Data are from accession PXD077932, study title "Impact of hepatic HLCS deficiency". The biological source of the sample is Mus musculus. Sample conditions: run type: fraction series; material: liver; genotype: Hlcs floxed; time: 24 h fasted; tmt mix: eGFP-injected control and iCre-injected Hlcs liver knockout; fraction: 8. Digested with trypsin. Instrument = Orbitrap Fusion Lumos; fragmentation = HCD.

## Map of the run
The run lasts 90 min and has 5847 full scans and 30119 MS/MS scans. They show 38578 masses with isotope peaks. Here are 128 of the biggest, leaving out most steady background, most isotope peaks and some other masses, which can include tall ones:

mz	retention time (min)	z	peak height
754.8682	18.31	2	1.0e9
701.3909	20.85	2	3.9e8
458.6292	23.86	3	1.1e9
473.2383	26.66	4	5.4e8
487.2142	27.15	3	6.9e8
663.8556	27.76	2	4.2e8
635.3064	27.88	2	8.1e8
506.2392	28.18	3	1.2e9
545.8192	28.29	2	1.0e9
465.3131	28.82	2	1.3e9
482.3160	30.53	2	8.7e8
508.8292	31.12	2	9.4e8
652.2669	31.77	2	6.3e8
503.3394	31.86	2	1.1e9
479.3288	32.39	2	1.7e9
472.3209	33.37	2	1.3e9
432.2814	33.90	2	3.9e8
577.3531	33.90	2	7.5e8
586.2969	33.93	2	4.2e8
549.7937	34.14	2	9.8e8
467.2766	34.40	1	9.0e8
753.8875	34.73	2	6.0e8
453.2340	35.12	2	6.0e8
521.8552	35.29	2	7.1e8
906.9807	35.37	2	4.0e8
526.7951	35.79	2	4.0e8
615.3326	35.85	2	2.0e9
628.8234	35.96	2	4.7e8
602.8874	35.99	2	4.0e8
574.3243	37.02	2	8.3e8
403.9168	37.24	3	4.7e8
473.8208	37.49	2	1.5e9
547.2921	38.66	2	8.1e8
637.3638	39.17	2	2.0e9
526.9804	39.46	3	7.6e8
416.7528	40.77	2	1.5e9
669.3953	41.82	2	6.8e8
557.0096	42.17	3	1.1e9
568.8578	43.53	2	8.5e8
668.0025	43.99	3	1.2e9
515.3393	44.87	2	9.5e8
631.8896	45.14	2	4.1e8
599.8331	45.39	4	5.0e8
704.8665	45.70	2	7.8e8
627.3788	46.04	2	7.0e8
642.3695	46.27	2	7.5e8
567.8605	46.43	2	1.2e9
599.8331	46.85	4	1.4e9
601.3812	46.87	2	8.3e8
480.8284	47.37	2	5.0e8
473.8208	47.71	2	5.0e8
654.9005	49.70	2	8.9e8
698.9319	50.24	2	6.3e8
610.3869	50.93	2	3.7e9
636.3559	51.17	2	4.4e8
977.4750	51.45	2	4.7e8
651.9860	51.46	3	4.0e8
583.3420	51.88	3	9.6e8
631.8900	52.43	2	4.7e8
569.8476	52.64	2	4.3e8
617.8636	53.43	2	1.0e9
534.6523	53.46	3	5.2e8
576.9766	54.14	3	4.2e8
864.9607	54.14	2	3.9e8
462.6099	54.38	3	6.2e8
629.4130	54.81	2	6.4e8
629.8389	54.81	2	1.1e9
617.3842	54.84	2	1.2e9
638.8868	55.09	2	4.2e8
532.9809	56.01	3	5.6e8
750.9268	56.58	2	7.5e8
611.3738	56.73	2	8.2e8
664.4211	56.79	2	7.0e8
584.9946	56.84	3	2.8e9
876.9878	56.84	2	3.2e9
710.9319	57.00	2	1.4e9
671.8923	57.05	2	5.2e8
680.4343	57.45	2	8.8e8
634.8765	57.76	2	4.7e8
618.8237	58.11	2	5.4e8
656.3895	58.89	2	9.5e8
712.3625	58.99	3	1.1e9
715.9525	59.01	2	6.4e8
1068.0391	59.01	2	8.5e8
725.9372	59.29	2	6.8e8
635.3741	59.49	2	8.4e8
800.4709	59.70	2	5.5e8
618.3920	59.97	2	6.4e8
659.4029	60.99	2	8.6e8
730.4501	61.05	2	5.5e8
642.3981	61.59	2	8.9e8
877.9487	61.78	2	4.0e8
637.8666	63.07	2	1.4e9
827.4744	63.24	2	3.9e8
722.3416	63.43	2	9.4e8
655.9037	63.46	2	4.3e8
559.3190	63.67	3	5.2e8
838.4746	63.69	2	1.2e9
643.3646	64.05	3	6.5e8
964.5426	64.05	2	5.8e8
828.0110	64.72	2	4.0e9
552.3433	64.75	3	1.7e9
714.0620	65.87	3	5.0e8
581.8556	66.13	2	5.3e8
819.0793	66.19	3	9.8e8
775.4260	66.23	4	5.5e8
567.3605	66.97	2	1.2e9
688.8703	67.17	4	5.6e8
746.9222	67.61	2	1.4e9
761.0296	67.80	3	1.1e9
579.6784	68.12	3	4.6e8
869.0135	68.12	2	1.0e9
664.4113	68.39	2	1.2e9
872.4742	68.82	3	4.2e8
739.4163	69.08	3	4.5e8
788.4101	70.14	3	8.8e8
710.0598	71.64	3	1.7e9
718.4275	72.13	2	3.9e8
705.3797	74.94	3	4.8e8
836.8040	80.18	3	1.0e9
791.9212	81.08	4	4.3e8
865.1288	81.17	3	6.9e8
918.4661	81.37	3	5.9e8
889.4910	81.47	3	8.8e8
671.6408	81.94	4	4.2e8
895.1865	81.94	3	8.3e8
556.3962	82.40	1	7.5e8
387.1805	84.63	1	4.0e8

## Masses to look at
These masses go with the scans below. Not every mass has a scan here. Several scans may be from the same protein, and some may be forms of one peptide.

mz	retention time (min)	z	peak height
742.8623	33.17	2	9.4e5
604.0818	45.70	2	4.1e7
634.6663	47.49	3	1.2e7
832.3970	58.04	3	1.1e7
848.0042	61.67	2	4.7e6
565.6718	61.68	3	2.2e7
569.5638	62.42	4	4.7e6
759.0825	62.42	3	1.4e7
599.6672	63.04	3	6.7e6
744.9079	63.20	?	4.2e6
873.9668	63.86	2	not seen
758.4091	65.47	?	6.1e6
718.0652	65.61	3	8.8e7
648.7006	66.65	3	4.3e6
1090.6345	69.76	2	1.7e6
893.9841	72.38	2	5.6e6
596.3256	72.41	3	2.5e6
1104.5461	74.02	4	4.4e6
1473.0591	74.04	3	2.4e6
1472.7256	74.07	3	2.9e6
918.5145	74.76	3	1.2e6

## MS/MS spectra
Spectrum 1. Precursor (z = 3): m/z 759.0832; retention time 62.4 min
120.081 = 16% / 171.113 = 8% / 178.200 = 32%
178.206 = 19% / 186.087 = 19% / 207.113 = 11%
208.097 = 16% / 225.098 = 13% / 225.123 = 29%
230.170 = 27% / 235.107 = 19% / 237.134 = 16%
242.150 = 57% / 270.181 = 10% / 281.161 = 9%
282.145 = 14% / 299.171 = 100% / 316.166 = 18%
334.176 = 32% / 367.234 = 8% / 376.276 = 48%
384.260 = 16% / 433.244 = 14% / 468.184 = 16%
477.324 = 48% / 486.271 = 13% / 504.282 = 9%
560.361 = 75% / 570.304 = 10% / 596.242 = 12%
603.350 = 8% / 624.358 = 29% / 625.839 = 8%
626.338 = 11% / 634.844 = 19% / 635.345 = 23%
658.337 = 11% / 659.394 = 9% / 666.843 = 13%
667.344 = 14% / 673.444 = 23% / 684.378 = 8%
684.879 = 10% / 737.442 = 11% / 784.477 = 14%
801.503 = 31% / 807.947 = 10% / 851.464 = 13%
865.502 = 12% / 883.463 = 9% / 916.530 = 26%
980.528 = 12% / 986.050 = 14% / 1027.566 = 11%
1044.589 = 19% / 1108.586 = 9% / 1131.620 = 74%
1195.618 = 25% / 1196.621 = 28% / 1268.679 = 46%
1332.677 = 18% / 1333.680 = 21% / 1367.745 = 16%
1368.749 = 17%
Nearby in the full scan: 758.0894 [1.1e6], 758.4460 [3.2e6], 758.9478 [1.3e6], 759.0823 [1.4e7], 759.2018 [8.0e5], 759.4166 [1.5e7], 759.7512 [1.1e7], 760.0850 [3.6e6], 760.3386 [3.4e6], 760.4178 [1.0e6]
What each peak is:
376.276: y1
477.324: y2
624.358: y3
737.442: y4
865.502: y5
980.528: y6
1108.586: y7
1195.618: y8
1332.677: y9
666.843: y9(2+)
242.150: b2
299.171: b3
560.361: y3-CH4SO
673.444: y4-CH4SO
801.503: y5-CH4SO
916.530: y6-CH4SO
1044.589: y7-CH4SO
1131.620: y8-CH4SO
1268.679: y9-CH4SO
634.844: y9-CH4SO(2+)
1367.745: y10-CH4SO
225.123: b2-NH3
281.161: b3-H2O
282.145: b3-NH3
270.181: int(GLV)
316.166: int(VSF-H2O)
334.176: int(VSF)
433.244: int(VSFV)
468.184: int(HSQD)
120.081: immonium F
230.170: whole tag
635.345: y9-CH4SO(2+) iso1
667.344: y9(2+) iso1
1196.621: y8 iso1
1333.680: y9 iso1
1368.749: y10-CH4SO iso1
Best hit: LQGLVSFVVHSQDQIM(ox)TK(tmt)
Confidence: near certain
Lower-ranked matches: none found

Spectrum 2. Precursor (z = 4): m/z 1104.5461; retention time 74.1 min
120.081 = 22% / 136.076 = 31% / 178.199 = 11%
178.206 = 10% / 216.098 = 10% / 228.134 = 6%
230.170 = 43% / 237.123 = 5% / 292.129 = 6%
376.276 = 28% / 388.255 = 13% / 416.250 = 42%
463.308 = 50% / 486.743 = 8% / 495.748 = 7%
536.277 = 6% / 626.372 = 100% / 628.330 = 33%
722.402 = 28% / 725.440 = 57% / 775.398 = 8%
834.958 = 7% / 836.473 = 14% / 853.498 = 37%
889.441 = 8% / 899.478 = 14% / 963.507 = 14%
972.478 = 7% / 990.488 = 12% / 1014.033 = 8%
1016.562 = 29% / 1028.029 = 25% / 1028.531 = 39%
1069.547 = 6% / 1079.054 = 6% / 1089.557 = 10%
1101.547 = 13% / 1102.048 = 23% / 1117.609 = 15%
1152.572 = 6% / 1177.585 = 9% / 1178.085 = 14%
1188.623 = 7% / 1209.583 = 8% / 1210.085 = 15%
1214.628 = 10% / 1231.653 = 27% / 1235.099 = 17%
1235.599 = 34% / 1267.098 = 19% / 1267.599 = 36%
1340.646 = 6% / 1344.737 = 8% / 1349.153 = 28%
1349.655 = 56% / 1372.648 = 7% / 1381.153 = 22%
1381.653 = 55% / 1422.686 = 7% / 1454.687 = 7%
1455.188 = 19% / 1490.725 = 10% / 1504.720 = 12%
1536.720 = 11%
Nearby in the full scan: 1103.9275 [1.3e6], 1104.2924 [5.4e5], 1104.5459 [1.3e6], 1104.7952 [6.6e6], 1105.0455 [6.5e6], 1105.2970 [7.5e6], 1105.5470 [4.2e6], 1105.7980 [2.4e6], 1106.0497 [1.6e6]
What each peak is:
376.276: y1
463.308: y2
626.372: y3
725.440: y4
853.498: y5
1016.562: y6
1117.609: y7
1231.653: y8
1344.737: y9
416.250: b1
628.330: b3
775.398: b4
889.441: b5
990.488: b6
1089.557: b7
1188.623: b8
722.402: b10(2+)
834.958: b12(2+)
899.478: b13(2+)
963.507: b14(2+)
1028.029: b15(2+)
1101.547: b16(2+)
1209.583: b18(2+)
1267.098: b19(2+)
1381.153: b21(2+)
1454.687: b22(2+)
836.473: y5-NH3
1214.628: y8-NH3
972.478: b6-H2O
1372.648: b21-NH3(2+)
388.255: a1
216.098: int(NT)
228.134: int(IN)
292.129: int(YQ)
120.081: immonium F
136.076: immonium Y
230.170: whole tag
1028.531: b15(2+) iso1
1102.048: b16(2+) iso1
1210.085: b18(2+) iso1
1267.599: b19(2+) iso1
1381.653: b21(2+) iso1
1455.188: b22(2+) iso1
Best hit: (tmt)-WPDFNTVVVRPQEQEM(ox)TDDLDFYINTYQVYSK(tmt)
Confidence: near certain
Lower-ranked matches: none found

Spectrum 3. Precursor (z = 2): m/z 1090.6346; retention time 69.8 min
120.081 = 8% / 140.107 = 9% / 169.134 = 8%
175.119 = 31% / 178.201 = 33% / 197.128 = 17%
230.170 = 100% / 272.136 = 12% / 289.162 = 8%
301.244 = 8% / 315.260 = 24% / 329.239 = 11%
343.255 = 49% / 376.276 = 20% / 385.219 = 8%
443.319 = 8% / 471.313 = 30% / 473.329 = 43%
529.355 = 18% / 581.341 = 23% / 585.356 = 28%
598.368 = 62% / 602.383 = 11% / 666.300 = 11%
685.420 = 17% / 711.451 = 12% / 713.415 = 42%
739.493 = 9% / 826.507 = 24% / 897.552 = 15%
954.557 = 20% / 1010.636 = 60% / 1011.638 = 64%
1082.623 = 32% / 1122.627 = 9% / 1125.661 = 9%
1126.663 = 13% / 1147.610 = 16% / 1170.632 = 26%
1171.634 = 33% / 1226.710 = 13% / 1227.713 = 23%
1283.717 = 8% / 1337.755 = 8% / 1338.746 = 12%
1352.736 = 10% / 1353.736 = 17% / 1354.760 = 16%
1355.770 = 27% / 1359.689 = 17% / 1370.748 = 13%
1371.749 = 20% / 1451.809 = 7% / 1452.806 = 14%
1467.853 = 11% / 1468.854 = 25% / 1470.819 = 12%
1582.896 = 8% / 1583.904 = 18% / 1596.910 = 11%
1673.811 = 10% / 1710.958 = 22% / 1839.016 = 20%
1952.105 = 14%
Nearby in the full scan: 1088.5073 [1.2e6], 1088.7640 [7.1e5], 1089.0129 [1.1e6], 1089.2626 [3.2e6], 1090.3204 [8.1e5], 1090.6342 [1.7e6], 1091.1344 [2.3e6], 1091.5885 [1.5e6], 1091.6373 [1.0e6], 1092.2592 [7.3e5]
What each peak is:
175.119: y1
289.162: y2
598.368: y5
711.451: y6
897.552: y8
1010.636: y9
1125.661: y10
1226.710: y11
1354.760: y12
1467.853: y13
343.255: b1
471.313: b2
585.356: b3
713.415: b4
954.557: b6
1170.632: b8
1283.717: b9
1370.748: b10
1582.896: b12
272.136: y2-NH3
385.219: y3-NH3
581.341: y5-NH3
1352.736: b10-H2O
1451.809: b11-H2O
315.260: a1
443.319: a2
685.420: a4
169.134: int(PV-CO)
197.128: int(PV)
230.170: whole tag
1011.638: y9 iso1
1171.634: b8 iso1
1371.749: b10 iso1
Best hit: (tmt)-LQNQLQTDLSVIPVINR
Confidence: near certain
Lower-ranked matches: none found
Another precursor seems to contribute: (tmt)-VVTPLSPPTNLHLEANPDTGVLTVSWER/3 at m/z 1091.25, with b3 529.355, b5 739.493, y10 1147.610, y12 1359.689, y15 1673.811

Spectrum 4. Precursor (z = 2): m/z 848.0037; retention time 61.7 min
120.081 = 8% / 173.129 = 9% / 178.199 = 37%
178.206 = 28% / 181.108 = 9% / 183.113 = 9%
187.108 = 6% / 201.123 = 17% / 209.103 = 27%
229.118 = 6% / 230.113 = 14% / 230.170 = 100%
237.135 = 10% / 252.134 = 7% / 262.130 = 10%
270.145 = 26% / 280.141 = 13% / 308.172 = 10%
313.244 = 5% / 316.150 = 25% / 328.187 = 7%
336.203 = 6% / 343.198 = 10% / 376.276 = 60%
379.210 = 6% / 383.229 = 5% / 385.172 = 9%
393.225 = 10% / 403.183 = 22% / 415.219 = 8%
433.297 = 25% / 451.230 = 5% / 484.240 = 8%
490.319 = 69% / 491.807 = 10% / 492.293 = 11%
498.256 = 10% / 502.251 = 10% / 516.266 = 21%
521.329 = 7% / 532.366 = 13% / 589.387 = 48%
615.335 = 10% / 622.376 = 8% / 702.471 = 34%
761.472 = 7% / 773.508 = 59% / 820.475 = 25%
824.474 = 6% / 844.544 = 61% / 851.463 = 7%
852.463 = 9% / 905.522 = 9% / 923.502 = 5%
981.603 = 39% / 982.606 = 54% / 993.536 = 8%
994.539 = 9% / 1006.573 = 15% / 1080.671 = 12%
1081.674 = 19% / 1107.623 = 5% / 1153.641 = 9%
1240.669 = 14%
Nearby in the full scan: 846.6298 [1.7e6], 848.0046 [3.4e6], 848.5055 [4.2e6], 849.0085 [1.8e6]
What each peak is:
376.276: y1
490.319: y2
589.387: y3
702.471: y4
773.508: y5
844.544: y6
981.603: y7
1080.671: y8
201.123: b2
516.266: b5
615.335: b6
851.463: b8
993.536: b10
183.113: b2-H2O
270.145: b3-H2O
383.229: b4-H2O
498.256: b5-H2O
173.129: a2
181.108: int(HA-CO)
209.103: int(HA)
229.118: int(LD)
237.135: int(VH)
280.141: int(HAA)
308.172: int(VHA)
316.150: int(SLD)
328.187: int(LDV)
336.203: int(VVH)
379.210: int(VHAA)
393.225: int(HAAL)
403.183: int(SSLD)
415.219: int(SLDV)
451.230: int(DVVH)
230.170: whole tag
994.539: b10 iso1
Best hit: LSSLDVVHAALVNK(tmt)
Confidence: near certain
Lower-ranked matches: none found

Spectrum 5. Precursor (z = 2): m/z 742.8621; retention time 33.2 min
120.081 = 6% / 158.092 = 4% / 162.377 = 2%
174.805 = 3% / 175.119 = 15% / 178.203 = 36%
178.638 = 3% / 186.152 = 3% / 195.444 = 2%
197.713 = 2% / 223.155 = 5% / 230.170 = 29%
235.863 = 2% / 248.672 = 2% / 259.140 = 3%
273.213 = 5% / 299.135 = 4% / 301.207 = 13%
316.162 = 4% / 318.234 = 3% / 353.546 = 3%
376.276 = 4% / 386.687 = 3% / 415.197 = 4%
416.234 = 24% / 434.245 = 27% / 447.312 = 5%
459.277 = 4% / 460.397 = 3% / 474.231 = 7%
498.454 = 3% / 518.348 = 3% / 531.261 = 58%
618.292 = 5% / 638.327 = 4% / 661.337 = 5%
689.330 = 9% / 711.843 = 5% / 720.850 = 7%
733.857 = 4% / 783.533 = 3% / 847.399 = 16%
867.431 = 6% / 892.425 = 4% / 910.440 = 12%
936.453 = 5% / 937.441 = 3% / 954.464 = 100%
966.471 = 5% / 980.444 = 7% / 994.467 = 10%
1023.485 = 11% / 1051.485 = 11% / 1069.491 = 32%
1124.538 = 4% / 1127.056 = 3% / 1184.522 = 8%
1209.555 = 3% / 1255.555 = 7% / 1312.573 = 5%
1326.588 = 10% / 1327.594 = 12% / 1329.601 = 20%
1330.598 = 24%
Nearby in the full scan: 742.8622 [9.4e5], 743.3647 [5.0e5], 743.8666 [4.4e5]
What each peak is:
175.119: y1
638.327: y6
867.431: y9
954.464: y10
1069.491: y11
1184.522: y12
301.207: b1
416.234: b2
531.261: b3
618.292: b4
689.330: b5
847.399: b7
994.467: b8
1051.485: b9
1209.555: b11
158.092: y1-NH3
259.140: y2-NH3
316.162: y3-NH3
474.231: y5-NH3
936.453: y10-H2O
937.441: y10-NH3
273.213: a1
661.337: a5
966.471: a8
733.857: precursor-H2O(2+)
120.081: immonium F
230.170: whole tag
Best hit: (tmt)-ADN(deam)SATGFGTGTR
Confidence: near certain
Lower-ranked matches: none found

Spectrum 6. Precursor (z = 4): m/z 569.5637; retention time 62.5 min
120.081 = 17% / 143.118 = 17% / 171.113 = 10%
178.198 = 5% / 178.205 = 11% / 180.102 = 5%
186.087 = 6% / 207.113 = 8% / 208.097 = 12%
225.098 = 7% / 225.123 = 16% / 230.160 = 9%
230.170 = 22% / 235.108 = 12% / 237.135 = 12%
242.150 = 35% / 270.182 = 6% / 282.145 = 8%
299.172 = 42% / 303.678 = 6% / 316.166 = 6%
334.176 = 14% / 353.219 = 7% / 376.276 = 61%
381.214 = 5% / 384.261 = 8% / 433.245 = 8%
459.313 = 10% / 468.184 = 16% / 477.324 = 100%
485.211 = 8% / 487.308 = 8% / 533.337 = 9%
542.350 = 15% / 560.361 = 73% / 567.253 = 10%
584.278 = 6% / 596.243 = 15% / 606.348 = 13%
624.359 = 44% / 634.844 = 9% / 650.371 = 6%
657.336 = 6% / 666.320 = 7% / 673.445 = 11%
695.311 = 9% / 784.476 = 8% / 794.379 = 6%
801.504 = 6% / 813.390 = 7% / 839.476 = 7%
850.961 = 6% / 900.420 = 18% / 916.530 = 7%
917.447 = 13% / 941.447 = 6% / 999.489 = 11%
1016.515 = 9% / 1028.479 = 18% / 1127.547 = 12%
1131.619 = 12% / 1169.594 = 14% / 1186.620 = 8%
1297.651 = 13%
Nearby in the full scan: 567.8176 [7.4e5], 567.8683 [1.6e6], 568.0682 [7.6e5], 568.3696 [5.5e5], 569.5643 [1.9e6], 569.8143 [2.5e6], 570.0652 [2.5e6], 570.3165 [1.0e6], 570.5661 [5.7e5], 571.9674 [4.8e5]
Same neutral mass as scan 1, at another charge and at about the same time. Shared peaks include that scan's b2, b3, y1, y2 and y3.
What each peak is:
376.276: y1
477.324: y2
624.359: y3
242.150: b2
299.172: b3
459.313: y2-H2O
230.160: y2-H2O(2+)
560.361: y3-CH4SO
606.348: y3-H2O
303.678: y3-H2O(2+)
673.445: y4-CH4SO
801.504: y5-CH4SO
916.530: y6-CH4SO
1131.619: y8-CH4SO
225.123: b2-NH3
282.145: b3-NH3
270.182: int(GLV)
316.166: int(VSF-H2O)
334.176: int(VSF)
433.245: int(VSFV)
468.184: int(HSQD)
120.081: immonium F
230.170: whole tag
Best hit: LQGLVSFVVHSQDQIM(ox)TK(tmt)
Confidence: very likely
Lower-ranked matches: none found

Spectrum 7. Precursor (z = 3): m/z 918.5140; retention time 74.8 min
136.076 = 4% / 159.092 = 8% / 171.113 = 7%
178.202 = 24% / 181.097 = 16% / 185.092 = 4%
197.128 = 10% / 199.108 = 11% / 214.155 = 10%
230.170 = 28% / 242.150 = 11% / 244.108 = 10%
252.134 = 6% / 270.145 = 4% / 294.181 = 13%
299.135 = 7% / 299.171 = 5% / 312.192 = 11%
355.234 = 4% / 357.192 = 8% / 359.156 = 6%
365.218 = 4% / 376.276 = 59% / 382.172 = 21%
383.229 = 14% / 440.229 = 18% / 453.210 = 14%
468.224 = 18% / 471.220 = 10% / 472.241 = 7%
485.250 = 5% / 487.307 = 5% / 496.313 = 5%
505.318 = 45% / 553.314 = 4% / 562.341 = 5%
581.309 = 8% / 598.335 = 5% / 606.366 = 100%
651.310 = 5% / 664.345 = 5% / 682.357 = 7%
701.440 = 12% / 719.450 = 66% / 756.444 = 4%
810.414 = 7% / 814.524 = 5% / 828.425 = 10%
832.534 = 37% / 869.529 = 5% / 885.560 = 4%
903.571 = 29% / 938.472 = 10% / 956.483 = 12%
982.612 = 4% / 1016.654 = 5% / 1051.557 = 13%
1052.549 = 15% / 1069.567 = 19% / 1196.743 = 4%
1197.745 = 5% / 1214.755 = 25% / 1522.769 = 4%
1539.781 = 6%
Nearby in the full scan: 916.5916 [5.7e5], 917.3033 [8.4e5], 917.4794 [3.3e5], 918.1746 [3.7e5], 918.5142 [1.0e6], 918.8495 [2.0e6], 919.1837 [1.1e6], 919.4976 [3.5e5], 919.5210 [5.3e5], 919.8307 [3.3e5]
What each peak is:
376.276: y1
505.318: y2
606.366: y3
719.450: y4
832.534: y5
903.571: y6
1016.654: y7
1214.755: y9
242.150: b2
299.171: b3
485.250: b4
598.335: b5
828.425: b7
956.483: b8
1069.567: b9
1539.781: b15
487.307: y2-H2O
701.440: y4-H2O
814.524: y5-H2O
885.560: y6-H2O
1196.743: y9-H2O
468.224: b4-NH3
581.309: b5-NH3
682.357: b6-NH3
810.414: b7-H2O
938.472: b8-H2O
1051.557: b9-H2O
1052.549: b9-NH3
214.155: a2
171.113: int(IG)
181.097: int(PT-H2O)
185.092: int(PS)
199.108: int(PT)
244.108: int(GW)
252.134: int(TAP-H2O)
270.145: int(TAP)
294.181: int(PTL-H2O)
299.135: int(PSGG)
312.192: int(PTL)
357.192: int(IGW)
359.156: int(TEQ)
383.229: int(APTL)
471.220: int(PSGGTA)
472.241: int(LTEQ)
496.313: int(PTLAL)
159.092: immonium W
230.170: whole tag
1197.745: y9-H2O iso1
Best hit: QIGWLTEQLPSGGTAPTLALLTEK(tmt)
Confidence: near certain
Lower-ranked matches: none found

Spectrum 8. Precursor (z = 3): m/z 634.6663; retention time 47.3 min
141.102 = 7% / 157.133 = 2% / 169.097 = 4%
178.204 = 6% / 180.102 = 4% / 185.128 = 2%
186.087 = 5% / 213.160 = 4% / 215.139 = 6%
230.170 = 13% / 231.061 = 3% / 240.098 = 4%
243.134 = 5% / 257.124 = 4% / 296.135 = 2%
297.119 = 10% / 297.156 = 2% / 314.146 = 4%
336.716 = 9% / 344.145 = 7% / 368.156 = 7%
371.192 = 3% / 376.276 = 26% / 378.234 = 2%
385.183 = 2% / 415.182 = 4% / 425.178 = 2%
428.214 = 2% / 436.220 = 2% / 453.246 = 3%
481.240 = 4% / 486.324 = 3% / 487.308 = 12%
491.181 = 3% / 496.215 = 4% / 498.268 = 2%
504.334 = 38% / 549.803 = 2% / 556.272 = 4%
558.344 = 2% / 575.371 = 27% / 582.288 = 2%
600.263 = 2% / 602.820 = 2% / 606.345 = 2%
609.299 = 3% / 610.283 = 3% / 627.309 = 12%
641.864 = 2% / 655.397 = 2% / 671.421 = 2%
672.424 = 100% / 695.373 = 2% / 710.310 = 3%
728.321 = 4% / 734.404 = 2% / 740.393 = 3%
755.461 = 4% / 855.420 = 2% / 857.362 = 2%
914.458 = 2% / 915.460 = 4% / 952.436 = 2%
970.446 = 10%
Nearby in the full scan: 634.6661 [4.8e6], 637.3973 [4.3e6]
What each peak is:
376.276: y1
504.334: y2
575.371: y3
672.424: y4
336.716: y4(2+)
243.134: b2
371.192: b3
428.214: b4
556.272: b5
627.309: b6
740.393: b7
855.420: b8
970.446: b9
486.324: y2-H2O
487.308: y2-NH3
558.344: y3-NH3
655.397: y4-NH3
755.461: y5-CH4SO
609.299: b6-H2O
610.283: b6-NH3
952.436: b9-H2O
215.139: a2
141.102: int(PA-CO)
157.133: int(AI-CO)
169.097: int(PA)
185.128: int(AI)
186.087: int(QG)
231.061: int(DD)
257.124: int(GQA)
297.156: int(PAQ)
314.146: int(QGQ)
344.145: int(IDD)
385.183: int(QGQA)
415.182: int(AIDD)
491.181: int(DDLM(ox))
230.170: whole tag
Best hit: LEQGQAIDDLM(ox)PAQK(tmt)
Confidence: near certain
Lower-ranked matches: none found

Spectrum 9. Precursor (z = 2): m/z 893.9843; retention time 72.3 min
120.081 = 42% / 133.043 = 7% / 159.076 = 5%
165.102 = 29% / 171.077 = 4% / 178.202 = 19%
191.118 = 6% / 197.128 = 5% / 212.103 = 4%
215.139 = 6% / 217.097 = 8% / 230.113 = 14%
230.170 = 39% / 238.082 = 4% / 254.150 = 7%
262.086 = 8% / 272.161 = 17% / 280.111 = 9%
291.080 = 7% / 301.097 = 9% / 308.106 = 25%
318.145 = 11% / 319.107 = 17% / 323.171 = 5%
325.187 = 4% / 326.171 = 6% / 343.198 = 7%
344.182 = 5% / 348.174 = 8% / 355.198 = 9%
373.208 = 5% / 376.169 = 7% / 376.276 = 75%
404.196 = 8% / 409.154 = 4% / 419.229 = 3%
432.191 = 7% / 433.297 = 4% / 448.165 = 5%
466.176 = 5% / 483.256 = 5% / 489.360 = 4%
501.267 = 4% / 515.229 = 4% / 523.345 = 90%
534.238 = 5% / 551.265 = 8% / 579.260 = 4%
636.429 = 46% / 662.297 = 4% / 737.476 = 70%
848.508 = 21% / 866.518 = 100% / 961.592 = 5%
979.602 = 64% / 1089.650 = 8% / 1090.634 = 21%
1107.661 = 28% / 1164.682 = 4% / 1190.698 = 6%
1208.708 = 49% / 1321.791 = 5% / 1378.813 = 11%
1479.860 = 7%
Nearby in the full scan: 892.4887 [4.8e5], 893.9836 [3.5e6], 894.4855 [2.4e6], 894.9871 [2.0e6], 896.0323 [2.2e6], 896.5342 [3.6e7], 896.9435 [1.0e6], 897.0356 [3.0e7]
What each peak is:
376.276: y1
523.345: y2
636.429: y3
737.476: y4
866.518: y5
979.602: y6
1107.661: y7
1208.708: y8
1321.791: y9
1378.813: y10
1479.860: y11
308.106: b2
409.154: b3
466.176: b4
579.260: b5
848.508: y5-H2O
961.592: y6-H2O
1089.650: y7-H2O
1090.634: y7-NH3
1190.698: y8-H2O
448.165: b4-H2O
662.297: b6-H2O
280.111: a2
551.265: a5
159.076: int(TG)
197.128: int(LT-H2O)
212.103: int(TQ-H2O)
215.139: int(LT)
230.113: int(TQ)
254.150: int(TGL-H2O)
262.086: int(C(cam)T)
272.161: int(TGL)
301.097: int(C(cam)TG-H2O)
319.107: int(C(cam)TG)
325.187: int(LTQ-H2O)
326.171: int(IET-H2O)
343.198: int(LTQ)
344.182: int(IET)
373.208: int(TGLT)
432.191: int(C(cam)TGL)
120.081: immonium F
133.043: immonium C(cam)
230.170: whole tag
Best hit: FC(cam)TGLTQIETLFK(tmt)
Confidence: near certain
Lower-ranked matches: none found

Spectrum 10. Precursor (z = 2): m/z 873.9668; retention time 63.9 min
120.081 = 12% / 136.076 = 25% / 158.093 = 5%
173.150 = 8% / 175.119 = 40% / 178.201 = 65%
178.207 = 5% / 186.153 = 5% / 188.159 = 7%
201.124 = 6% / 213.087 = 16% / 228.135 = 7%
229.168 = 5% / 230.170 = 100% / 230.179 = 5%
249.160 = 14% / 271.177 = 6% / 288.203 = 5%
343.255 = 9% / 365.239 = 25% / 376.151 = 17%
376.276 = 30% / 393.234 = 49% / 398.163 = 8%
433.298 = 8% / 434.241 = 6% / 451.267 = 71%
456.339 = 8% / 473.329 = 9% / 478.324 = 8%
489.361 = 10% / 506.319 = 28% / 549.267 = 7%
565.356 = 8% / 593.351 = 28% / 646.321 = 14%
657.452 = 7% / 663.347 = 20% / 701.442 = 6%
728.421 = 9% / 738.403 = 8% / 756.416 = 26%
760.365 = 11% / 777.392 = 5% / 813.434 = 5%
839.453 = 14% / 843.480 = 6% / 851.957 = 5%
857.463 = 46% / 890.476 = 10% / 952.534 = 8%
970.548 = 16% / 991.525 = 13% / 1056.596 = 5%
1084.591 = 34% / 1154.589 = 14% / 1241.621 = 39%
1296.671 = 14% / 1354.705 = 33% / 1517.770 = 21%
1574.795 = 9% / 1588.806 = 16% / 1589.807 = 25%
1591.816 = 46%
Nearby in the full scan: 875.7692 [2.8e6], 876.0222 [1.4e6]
What each peak is:
175.119: y1
288.203: y2
451.267: y3
663.347: y5
777.392: y6
890.476: y7
991.525: y8
1154.589: y9
1241.621: y10
1354.705: y11
393.234: b1
506.319: b2
593.351: b3
756.416: b4
857.463: b5
970.548: b6
1084.591: b7
1296.671: b9
158.093: y1-NH3
271.177: y2-NH3
434.241: y3-NH3
549.267: y4-NH3
646.321: y5-NH3
760.365: y6-NH3
738.403: b4-H2O
839.453: b5-H2O
952.534: b6-H2O
365.239: a1
478.324: a2
565.356: a3
728.421: a4
1056.596: a7
201.124: int(LS)
213.087: int(PD)
228.135: int(LN)
376.151: int(PDY)
136.076: immonium Y
230.170: whole tag
Best hit: (tmt)-YLSYTLNPDYIR
Confidence: near certain
Lower-ranked matches: none found

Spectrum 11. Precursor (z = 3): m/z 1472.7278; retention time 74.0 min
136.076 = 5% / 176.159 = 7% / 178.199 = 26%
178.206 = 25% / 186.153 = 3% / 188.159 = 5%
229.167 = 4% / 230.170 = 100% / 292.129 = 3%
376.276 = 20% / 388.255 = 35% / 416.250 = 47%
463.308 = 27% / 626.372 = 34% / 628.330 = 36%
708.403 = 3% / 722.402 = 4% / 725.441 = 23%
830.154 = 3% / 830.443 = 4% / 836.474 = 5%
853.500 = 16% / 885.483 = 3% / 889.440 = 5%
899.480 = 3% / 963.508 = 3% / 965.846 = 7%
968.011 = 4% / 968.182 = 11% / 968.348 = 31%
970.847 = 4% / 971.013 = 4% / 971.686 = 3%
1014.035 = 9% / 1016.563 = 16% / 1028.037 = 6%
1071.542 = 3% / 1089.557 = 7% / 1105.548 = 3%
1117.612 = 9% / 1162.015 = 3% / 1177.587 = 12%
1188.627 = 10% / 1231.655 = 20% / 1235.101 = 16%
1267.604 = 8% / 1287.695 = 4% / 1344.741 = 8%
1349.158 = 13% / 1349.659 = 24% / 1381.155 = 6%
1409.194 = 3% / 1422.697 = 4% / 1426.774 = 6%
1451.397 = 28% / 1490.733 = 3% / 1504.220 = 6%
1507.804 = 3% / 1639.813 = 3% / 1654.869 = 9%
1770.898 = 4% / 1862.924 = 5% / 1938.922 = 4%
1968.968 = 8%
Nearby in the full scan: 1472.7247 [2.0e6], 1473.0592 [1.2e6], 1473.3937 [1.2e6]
What each peak is:
376.276: y1
463.308: y2
626.372: y3
725.441: y4
853.500: y5
1016.563: y6
1117.612: y7
1231.655: y8
1344.741: y9
1507.804: y10
1654.869: y11
416.250: b1
628.330: b3
889.440: b5
1089.557: b7
1188.627: b8
1287.695: b9
722.402: b10(2+)
899.480: b13(2+)
963.508: b14(2+)
1028.037: b15(2+)
1381.155: b21(2+)
836.474: y5-NH3
1071.542: b7-H2O
1426.774: b10-NH3
388.255: a1
292.129: int(YQ)
136.076: immonium Y
230.170: whole tag
Best hit: (tmt)-WPDFNTVVVRPQEQEM(ox)TDDLDFYINTYQVYSK(tmt) with an M+1 precursor
Confidence: near certain
Lower-ranked matches: none found

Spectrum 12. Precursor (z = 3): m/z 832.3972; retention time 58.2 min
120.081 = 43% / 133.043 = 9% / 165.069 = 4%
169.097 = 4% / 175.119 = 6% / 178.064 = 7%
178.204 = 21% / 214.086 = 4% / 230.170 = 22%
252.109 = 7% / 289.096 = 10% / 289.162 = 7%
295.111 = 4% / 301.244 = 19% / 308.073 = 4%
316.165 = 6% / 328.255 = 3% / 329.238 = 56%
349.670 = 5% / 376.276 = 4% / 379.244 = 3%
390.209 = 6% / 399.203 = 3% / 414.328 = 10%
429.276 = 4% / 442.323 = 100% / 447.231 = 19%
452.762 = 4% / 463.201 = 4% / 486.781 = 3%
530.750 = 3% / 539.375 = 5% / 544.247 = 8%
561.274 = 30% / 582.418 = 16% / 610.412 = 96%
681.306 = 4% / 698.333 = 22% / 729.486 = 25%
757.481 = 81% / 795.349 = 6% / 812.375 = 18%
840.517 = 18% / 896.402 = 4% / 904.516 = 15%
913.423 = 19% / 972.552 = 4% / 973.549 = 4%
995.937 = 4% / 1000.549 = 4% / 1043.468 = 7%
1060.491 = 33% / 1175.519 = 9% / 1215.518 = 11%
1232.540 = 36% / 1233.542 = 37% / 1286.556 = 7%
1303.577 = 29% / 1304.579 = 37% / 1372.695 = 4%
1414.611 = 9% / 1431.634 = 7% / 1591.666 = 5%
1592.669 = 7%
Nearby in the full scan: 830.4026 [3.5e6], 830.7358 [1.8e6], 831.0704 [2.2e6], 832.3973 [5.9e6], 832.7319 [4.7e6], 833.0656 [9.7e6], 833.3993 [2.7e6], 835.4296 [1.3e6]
What each peak is:
175.119: y1
289.162: y3
390.209: y4
447.231: y5
561.274: y6
698.333: y7
349.670: y7(2+)
812.375: y8
913.423: y9
1060.491: y10
530.750: y10(2+)
1175.519: y11
1232.540: y12
1303.577: y13
1431.634: y14
1591.666: y15
329.238: b1
442.323: b2
539.375: b3
610.412: b4
757.481: b5
904.516: b6
544.247: y6-NH3
681.306: y7-NH3
795.349: y8-NH3
896.402: y9-NH3
1043.468: y10-NH3
1215.518: y12-NH3
1286.556: y13-NH3
1414.611: y14-NH3
840.517: b6-CH4SO
1000.549: b7-CH4SO
301.244: a1
414.328: a2
582.418: a4
729.486: a5
169.097: int(PA)
252.109: int(NH)
289.096: int(C(cam)Q)
295.111: int(FM(ox))
308.073: int(M(ox)C(cam))
316.165: int(PAF)
463.201: int(PAFM(ox))
120.081: immonium F
133.043: immonium C(cam)
230.170: whole tag
1233.542: y12 iso1
1304.579: y13 iso1
1592.669: y15 iso1
Best hit: (tmt)-VIPAFM(ox)C(cam)QAGDFTNHNGTGGR
Confidence: near certain
Lower-ranked matches: none found

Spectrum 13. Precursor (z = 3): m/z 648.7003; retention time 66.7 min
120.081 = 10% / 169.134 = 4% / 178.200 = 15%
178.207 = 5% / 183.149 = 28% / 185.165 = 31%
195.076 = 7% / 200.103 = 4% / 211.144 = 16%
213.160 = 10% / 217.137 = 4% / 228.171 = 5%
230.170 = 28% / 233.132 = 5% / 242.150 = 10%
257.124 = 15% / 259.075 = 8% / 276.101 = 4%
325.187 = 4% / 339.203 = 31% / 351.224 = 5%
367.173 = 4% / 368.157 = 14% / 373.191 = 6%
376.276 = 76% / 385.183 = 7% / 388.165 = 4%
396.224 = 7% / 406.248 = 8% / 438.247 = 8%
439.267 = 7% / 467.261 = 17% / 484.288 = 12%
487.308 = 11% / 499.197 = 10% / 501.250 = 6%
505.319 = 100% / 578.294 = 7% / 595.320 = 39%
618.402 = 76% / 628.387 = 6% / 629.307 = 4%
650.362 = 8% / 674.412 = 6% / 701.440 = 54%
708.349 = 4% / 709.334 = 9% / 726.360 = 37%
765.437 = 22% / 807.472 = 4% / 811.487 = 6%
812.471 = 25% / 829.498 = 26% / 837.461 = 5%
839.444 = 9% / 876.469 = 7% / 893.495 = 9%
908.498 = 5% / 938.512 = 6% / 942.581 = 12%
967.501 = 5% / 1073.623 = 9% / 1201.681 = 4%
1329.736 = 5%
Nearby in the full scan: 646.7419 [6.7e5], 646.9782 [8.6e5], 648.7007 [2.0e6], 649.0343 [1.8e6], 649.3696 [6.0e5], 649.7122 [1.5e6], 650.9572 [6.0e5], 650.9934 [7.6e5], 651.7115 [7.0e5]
What each peak is:
376.276: y1
505.319: y2
618.402: y3
765.437: y4
893.495: y5
213.160: b2
807.472: b8
938.512: b9
487.308: y2-H2O
701.440: y4-CH4SO
829.498: y5-CH4SO
876.469: y5-NH3
438.247: y5-H2O(2+)
942.581: y6-CH4SO
1073.623: y7-CH4SO
1201.681: y8-CH4SO
1329.736: y10-CH4SO
185.165: a2
257.124: int(QGA)
339.203: int(PLQ)
373.191: int(QML)
385.183: int(QGAQ)
388.165: int(GAQM)
396.224: int(PLQG)
467.261: int(PLQGA)
501.250: int(QMLQ)
595.320: int(PLQGAQ)
230.170: whole tag
Best hit: IVPLQGAQMLQM(ox)LEK(tmt)
Confidence: near certain
Lower-ranked matches: none found

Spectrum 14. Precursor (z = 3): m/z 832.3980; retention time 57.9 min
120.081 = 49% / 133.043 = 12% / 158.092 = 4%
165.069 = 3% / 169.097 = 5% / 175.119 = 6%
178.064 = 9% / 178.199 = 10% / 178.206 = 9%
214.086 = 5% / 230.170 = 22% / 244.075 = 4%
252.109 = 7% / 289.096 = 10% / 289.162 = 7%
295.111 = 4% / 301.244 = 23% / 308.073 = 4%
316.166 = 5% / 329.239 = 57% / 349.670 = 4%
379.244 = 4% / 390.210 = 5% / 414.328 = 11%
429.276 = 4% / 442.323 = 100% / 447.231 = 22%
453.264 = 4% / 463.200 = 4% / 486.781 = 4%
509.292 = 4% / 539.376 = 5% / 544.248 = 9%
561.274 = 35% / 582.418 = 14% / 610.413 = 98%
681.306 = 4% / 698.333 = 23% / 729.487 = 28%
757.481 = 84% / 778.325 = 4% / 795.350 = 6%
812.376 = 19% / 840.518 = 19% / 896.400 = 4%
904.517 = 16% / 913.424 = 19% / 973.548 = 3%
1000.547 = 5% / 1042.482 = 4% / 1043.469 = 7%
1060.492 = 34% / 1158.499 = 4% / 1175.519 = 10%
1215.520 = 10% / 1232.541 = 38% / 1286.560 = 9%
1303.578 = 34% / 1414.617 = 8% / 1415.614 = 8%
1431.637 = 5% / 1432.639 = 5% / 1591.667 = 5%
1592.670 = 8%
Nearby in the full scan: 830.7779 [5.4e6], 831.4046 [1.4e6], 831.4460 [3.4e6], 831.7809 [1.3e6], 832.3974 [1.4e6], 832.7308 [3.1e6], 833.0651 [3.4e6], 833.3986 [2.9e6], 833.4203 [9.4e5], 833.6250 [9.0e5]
Same precursor as scan 12 and at about the same time. Shared peaks include that scan's y8, y9, y10, y11, y12, y13, y14 and y15.
What each peak is:
175.119: y1
289.162: y3
390.210: y4
447.231: y5
561.274: y6
698.333: y7
349.670: y7(2+)
812.376: y8
913.424: y9
1060.492: y10
1175.519: y11
1232.541: y12
1303.578: y13
1431.637: y14
1591.667: y15
329.239: b1
442.323: b2
539.376: b3
610.413: b4
757.481: b5
904.517: b6
158.092: y1-NH3
544.248: y6-NH3
681.306: y7-NH3
795.350: y8-NH3
896.400: y9-NH3
1042.482: y10-H2O
1043.469: y10-NH3
1158.499: y11-NH3
1215.520: y12-NH3
1286.560: y13-NH3
1414.617: y14-NH3
840.518: b6-CH4SO
1000.547: b7-CH4SO
301.244: a1
414.328: a2
582.418: a4
729.487: a5
169.097: int(PA)
252.109: int(NH)
289.096: int(C(cam)Q)
295.111: int(FM(ox))
308.073: int(M(ox)C(cam))
316.166: int(PAF)
463.200: int(PAFM(ox))
120.081: immonium F
133.043: immonium C(cam)
230.170: whole tag
1415.614: y14-NH3 iso1
1432.639: y14 iso1
1592.670: y15 iso1
Best hit: (tmt)-VIPAFM(ox)C(cam)QAGDFTNHNGTGGR
Confidence: near certain
Lower-ranked matches: none found

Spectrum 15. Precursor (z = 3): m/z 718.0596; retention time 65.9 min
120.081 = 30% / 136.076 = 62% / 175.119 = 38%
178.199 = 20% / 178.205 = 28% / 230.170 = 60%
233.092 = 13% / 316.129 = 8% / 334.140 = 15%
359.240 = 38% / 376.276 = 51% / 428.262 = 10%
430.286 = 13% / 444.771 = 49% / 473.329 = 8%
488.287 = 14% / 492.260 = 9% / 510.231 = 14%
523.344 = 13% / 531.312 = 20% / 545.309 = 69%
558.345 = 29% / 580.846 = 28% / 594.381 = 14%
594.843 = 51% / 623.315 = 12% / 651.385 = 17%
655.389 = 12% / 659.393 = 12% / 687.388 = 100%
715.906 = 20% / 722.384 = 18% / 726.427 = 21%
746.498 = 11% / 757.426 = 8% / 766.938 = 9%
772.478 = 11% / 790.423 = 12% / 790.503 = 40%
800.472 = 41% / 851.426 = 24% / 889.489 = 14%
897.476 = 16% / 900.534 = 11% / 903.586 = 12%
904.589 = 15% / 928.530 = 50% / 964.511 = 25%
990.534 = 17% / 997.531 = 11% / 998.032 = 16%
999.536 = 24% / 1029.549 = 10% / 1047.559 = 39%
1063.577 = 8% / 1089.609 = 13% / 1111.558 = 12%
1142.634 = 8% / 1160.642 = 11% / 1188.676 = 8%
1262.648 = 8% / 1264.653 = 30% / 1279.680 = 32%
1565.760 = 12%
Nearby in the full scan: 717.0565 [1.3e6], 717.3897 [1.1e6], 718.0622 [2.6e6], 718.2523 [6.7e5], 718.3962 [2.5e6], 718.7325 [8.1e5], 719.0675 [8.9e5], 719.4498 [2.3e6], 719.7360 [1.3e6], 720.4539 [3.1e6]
What each peak is:
175.119: y1
492.260: y4
790.423: y7
1111.558: y10
430.286: b2
558.345: b3
687.388: b4
800.472: b5
928.530: b6
428.262: y4-CH4SO
655.389: y6-CH4SO
726.427: y7-CH4SO
889.489: y8-CH4SO
990.534: y9-CH4SO
1047.559: y10-CH4SO
1160.642: y11-CH4SO
659.393: a4
772.478: a5
900.534: a6
136.076: immonium Y
230.170: whole tag
Best hit: (tmt)-SLQELQIGTYANIAM(ox)VR
Confidence: near certain
Lower-ranked matches: none found
Another precursor seems to contribute: (tmt)-K(tmt)WDSNVIETFDIAR/3 at m/z 718.06, with y3 359.240, y6 722.384, y7 851.426, y8 964.511, y9 1063.577, b5 1089.609, b6 1188.676, y11 1264.653, y13 1565.760

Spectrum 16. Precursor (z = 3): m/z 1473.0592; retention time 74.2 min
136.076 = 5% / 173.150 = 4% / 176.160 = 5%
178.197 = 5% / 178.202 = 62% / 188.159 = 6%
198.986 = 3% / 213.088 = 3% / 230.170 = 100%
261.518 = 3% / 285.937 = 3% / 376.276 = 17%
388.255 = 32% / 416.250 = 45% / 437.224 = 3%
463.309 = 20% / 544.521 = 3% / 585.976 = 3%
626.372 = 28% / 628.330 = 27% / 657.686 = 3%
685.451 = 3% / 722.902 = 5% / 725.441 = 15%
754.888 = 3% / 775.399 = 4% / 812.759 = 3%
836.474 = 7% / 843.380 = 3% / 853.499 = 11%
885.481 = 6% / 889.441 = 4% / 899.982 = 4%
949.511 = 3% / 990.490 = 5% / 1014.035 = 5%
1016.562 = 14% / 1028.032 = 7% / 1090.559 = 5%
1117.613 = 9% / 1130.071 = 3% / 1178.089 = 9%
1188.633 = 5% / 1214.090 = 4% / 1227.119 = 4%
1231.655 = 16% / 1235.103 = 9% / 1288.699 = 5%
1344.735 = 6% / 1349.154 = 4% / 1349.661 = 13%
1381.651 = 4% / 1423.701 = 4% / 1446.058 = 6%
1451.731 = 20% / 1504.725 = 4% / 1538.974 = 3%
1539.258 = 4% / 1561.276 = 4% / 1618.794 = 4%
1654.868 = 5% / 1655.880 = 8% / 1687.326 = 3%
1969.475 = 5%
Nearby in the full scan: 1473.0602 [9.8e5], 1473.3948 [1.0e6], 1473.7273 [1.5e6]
What each peak is:
376.276: y1
463.309: y2
626.372: y3
725.441: y4
853.499: y5
1016.562: y6
1117.613: y7
1231.655: y8
1344.735: y9
1654.868: y11
416.250: b1
628.330: b3
775.399: b4
889.441: b5
990.490: b6
1188.633: b8
1028.032: b15(2+)
836.474: y5-NH3
388.255: a1
213.088: int(PD)
136.076: immonium Y
230.170: whole tag
1655.880: y11 iso1
Best hit: (tmt)-WPDFNTVVVRPQEQEM(ox)TDDLDFYINTYQVYSK(tmt) with an M+2 precursor
Confidence: near certain
Lower-ranked matches: none found

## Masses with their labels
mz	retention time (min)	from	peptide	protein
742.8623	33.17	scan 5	(tmt)-ADN(deam)SATGFGTGTR	Anpep
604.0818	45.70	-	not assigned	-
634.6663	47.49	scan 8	LEQGQAIDDLM(ox)PAQK(tmt)	Ckb
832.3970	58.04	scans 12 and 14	(tmt)-VIPAFM(ox)C(cam)QAGDFTNHNGTGGR	Ppif
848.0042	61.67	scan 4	LSSLDVVHAALVNK(tmt)	Glyat
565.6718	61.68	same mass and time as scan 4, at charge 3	LSSLDVVHAALVNK(tmt)	Glyat
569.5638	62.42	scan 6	LQGLVSFVVHSQDQIM(ox)TK(tmt)	Glyat
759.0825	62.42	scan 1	LQGLVSFVVHSQDQIM(ox)TK(tmt)	Glyat
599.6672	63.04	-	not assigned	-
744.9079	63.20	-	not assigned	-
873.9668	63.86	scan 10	(tmt)-YLSYTLNPDYIR	Anpep
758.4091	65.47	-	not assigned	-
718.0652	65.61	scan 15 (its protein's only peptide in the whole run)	(tmt)-SLQELQIGTYANIAM(ox)VR	Prkag1 (rests on one peptide)
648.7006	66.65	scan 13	IVPLQGAQMLQM(ox)LEK(tmt)	Glyat
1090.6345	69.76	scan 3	(tmt)-LQNQLQTDLSVIPVINR	Anpep
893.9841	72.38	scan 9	FC(cam)TGLTQIETLFK(tmt)	Ckb
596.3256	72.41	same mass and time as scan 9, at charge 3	FC(cam)TGLTQIETLFK(tmt)	Ckb
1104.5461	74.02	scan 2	(tmt)-WPDFNTVVVRPQEQEM(ox)TDDLDFYINTYQVYSK(tmt)	Glyat
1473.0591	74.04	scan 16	(tmt)-WPDFNTVVVRPQEQEM(ox)TDDLDFYINTYQVYSK(tmt) with an M+2 precursor	Glyat
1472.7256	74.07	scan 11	(tmt)-WPDFNTVVVRPQEQEM(ox)TDDLDFYINTYQVYSK(tmt) with an M+1 precursor	Glyat
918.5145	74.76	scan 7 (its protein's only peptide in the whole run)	QIGWLTEQLPSGGTAPTLALLTEK(tmt)	Snta1 (rests on one peptide)

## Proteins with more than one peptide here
- Scans 1, 2, 4, 6, 11, 13 and 16: 4 peptides of Glycine N-acyltransferase (Glyat, Q91XE0). These scans cover residues 2-16, 50-81, 170-183 and 239-256 of its 296 residues.
- Scans 3, 5 and 10: 3 peptides of Aminopeptidase N (Anpep, P97449). These scans cover residues 641-657, 843-854 and 922-934 of its 966 residues.
- Scans 8 and 9: 2 peptides of Creatine kinase B-type (Ckb, Q04447). These scans cover residues 253-265 and 367-381 of its 381 residues.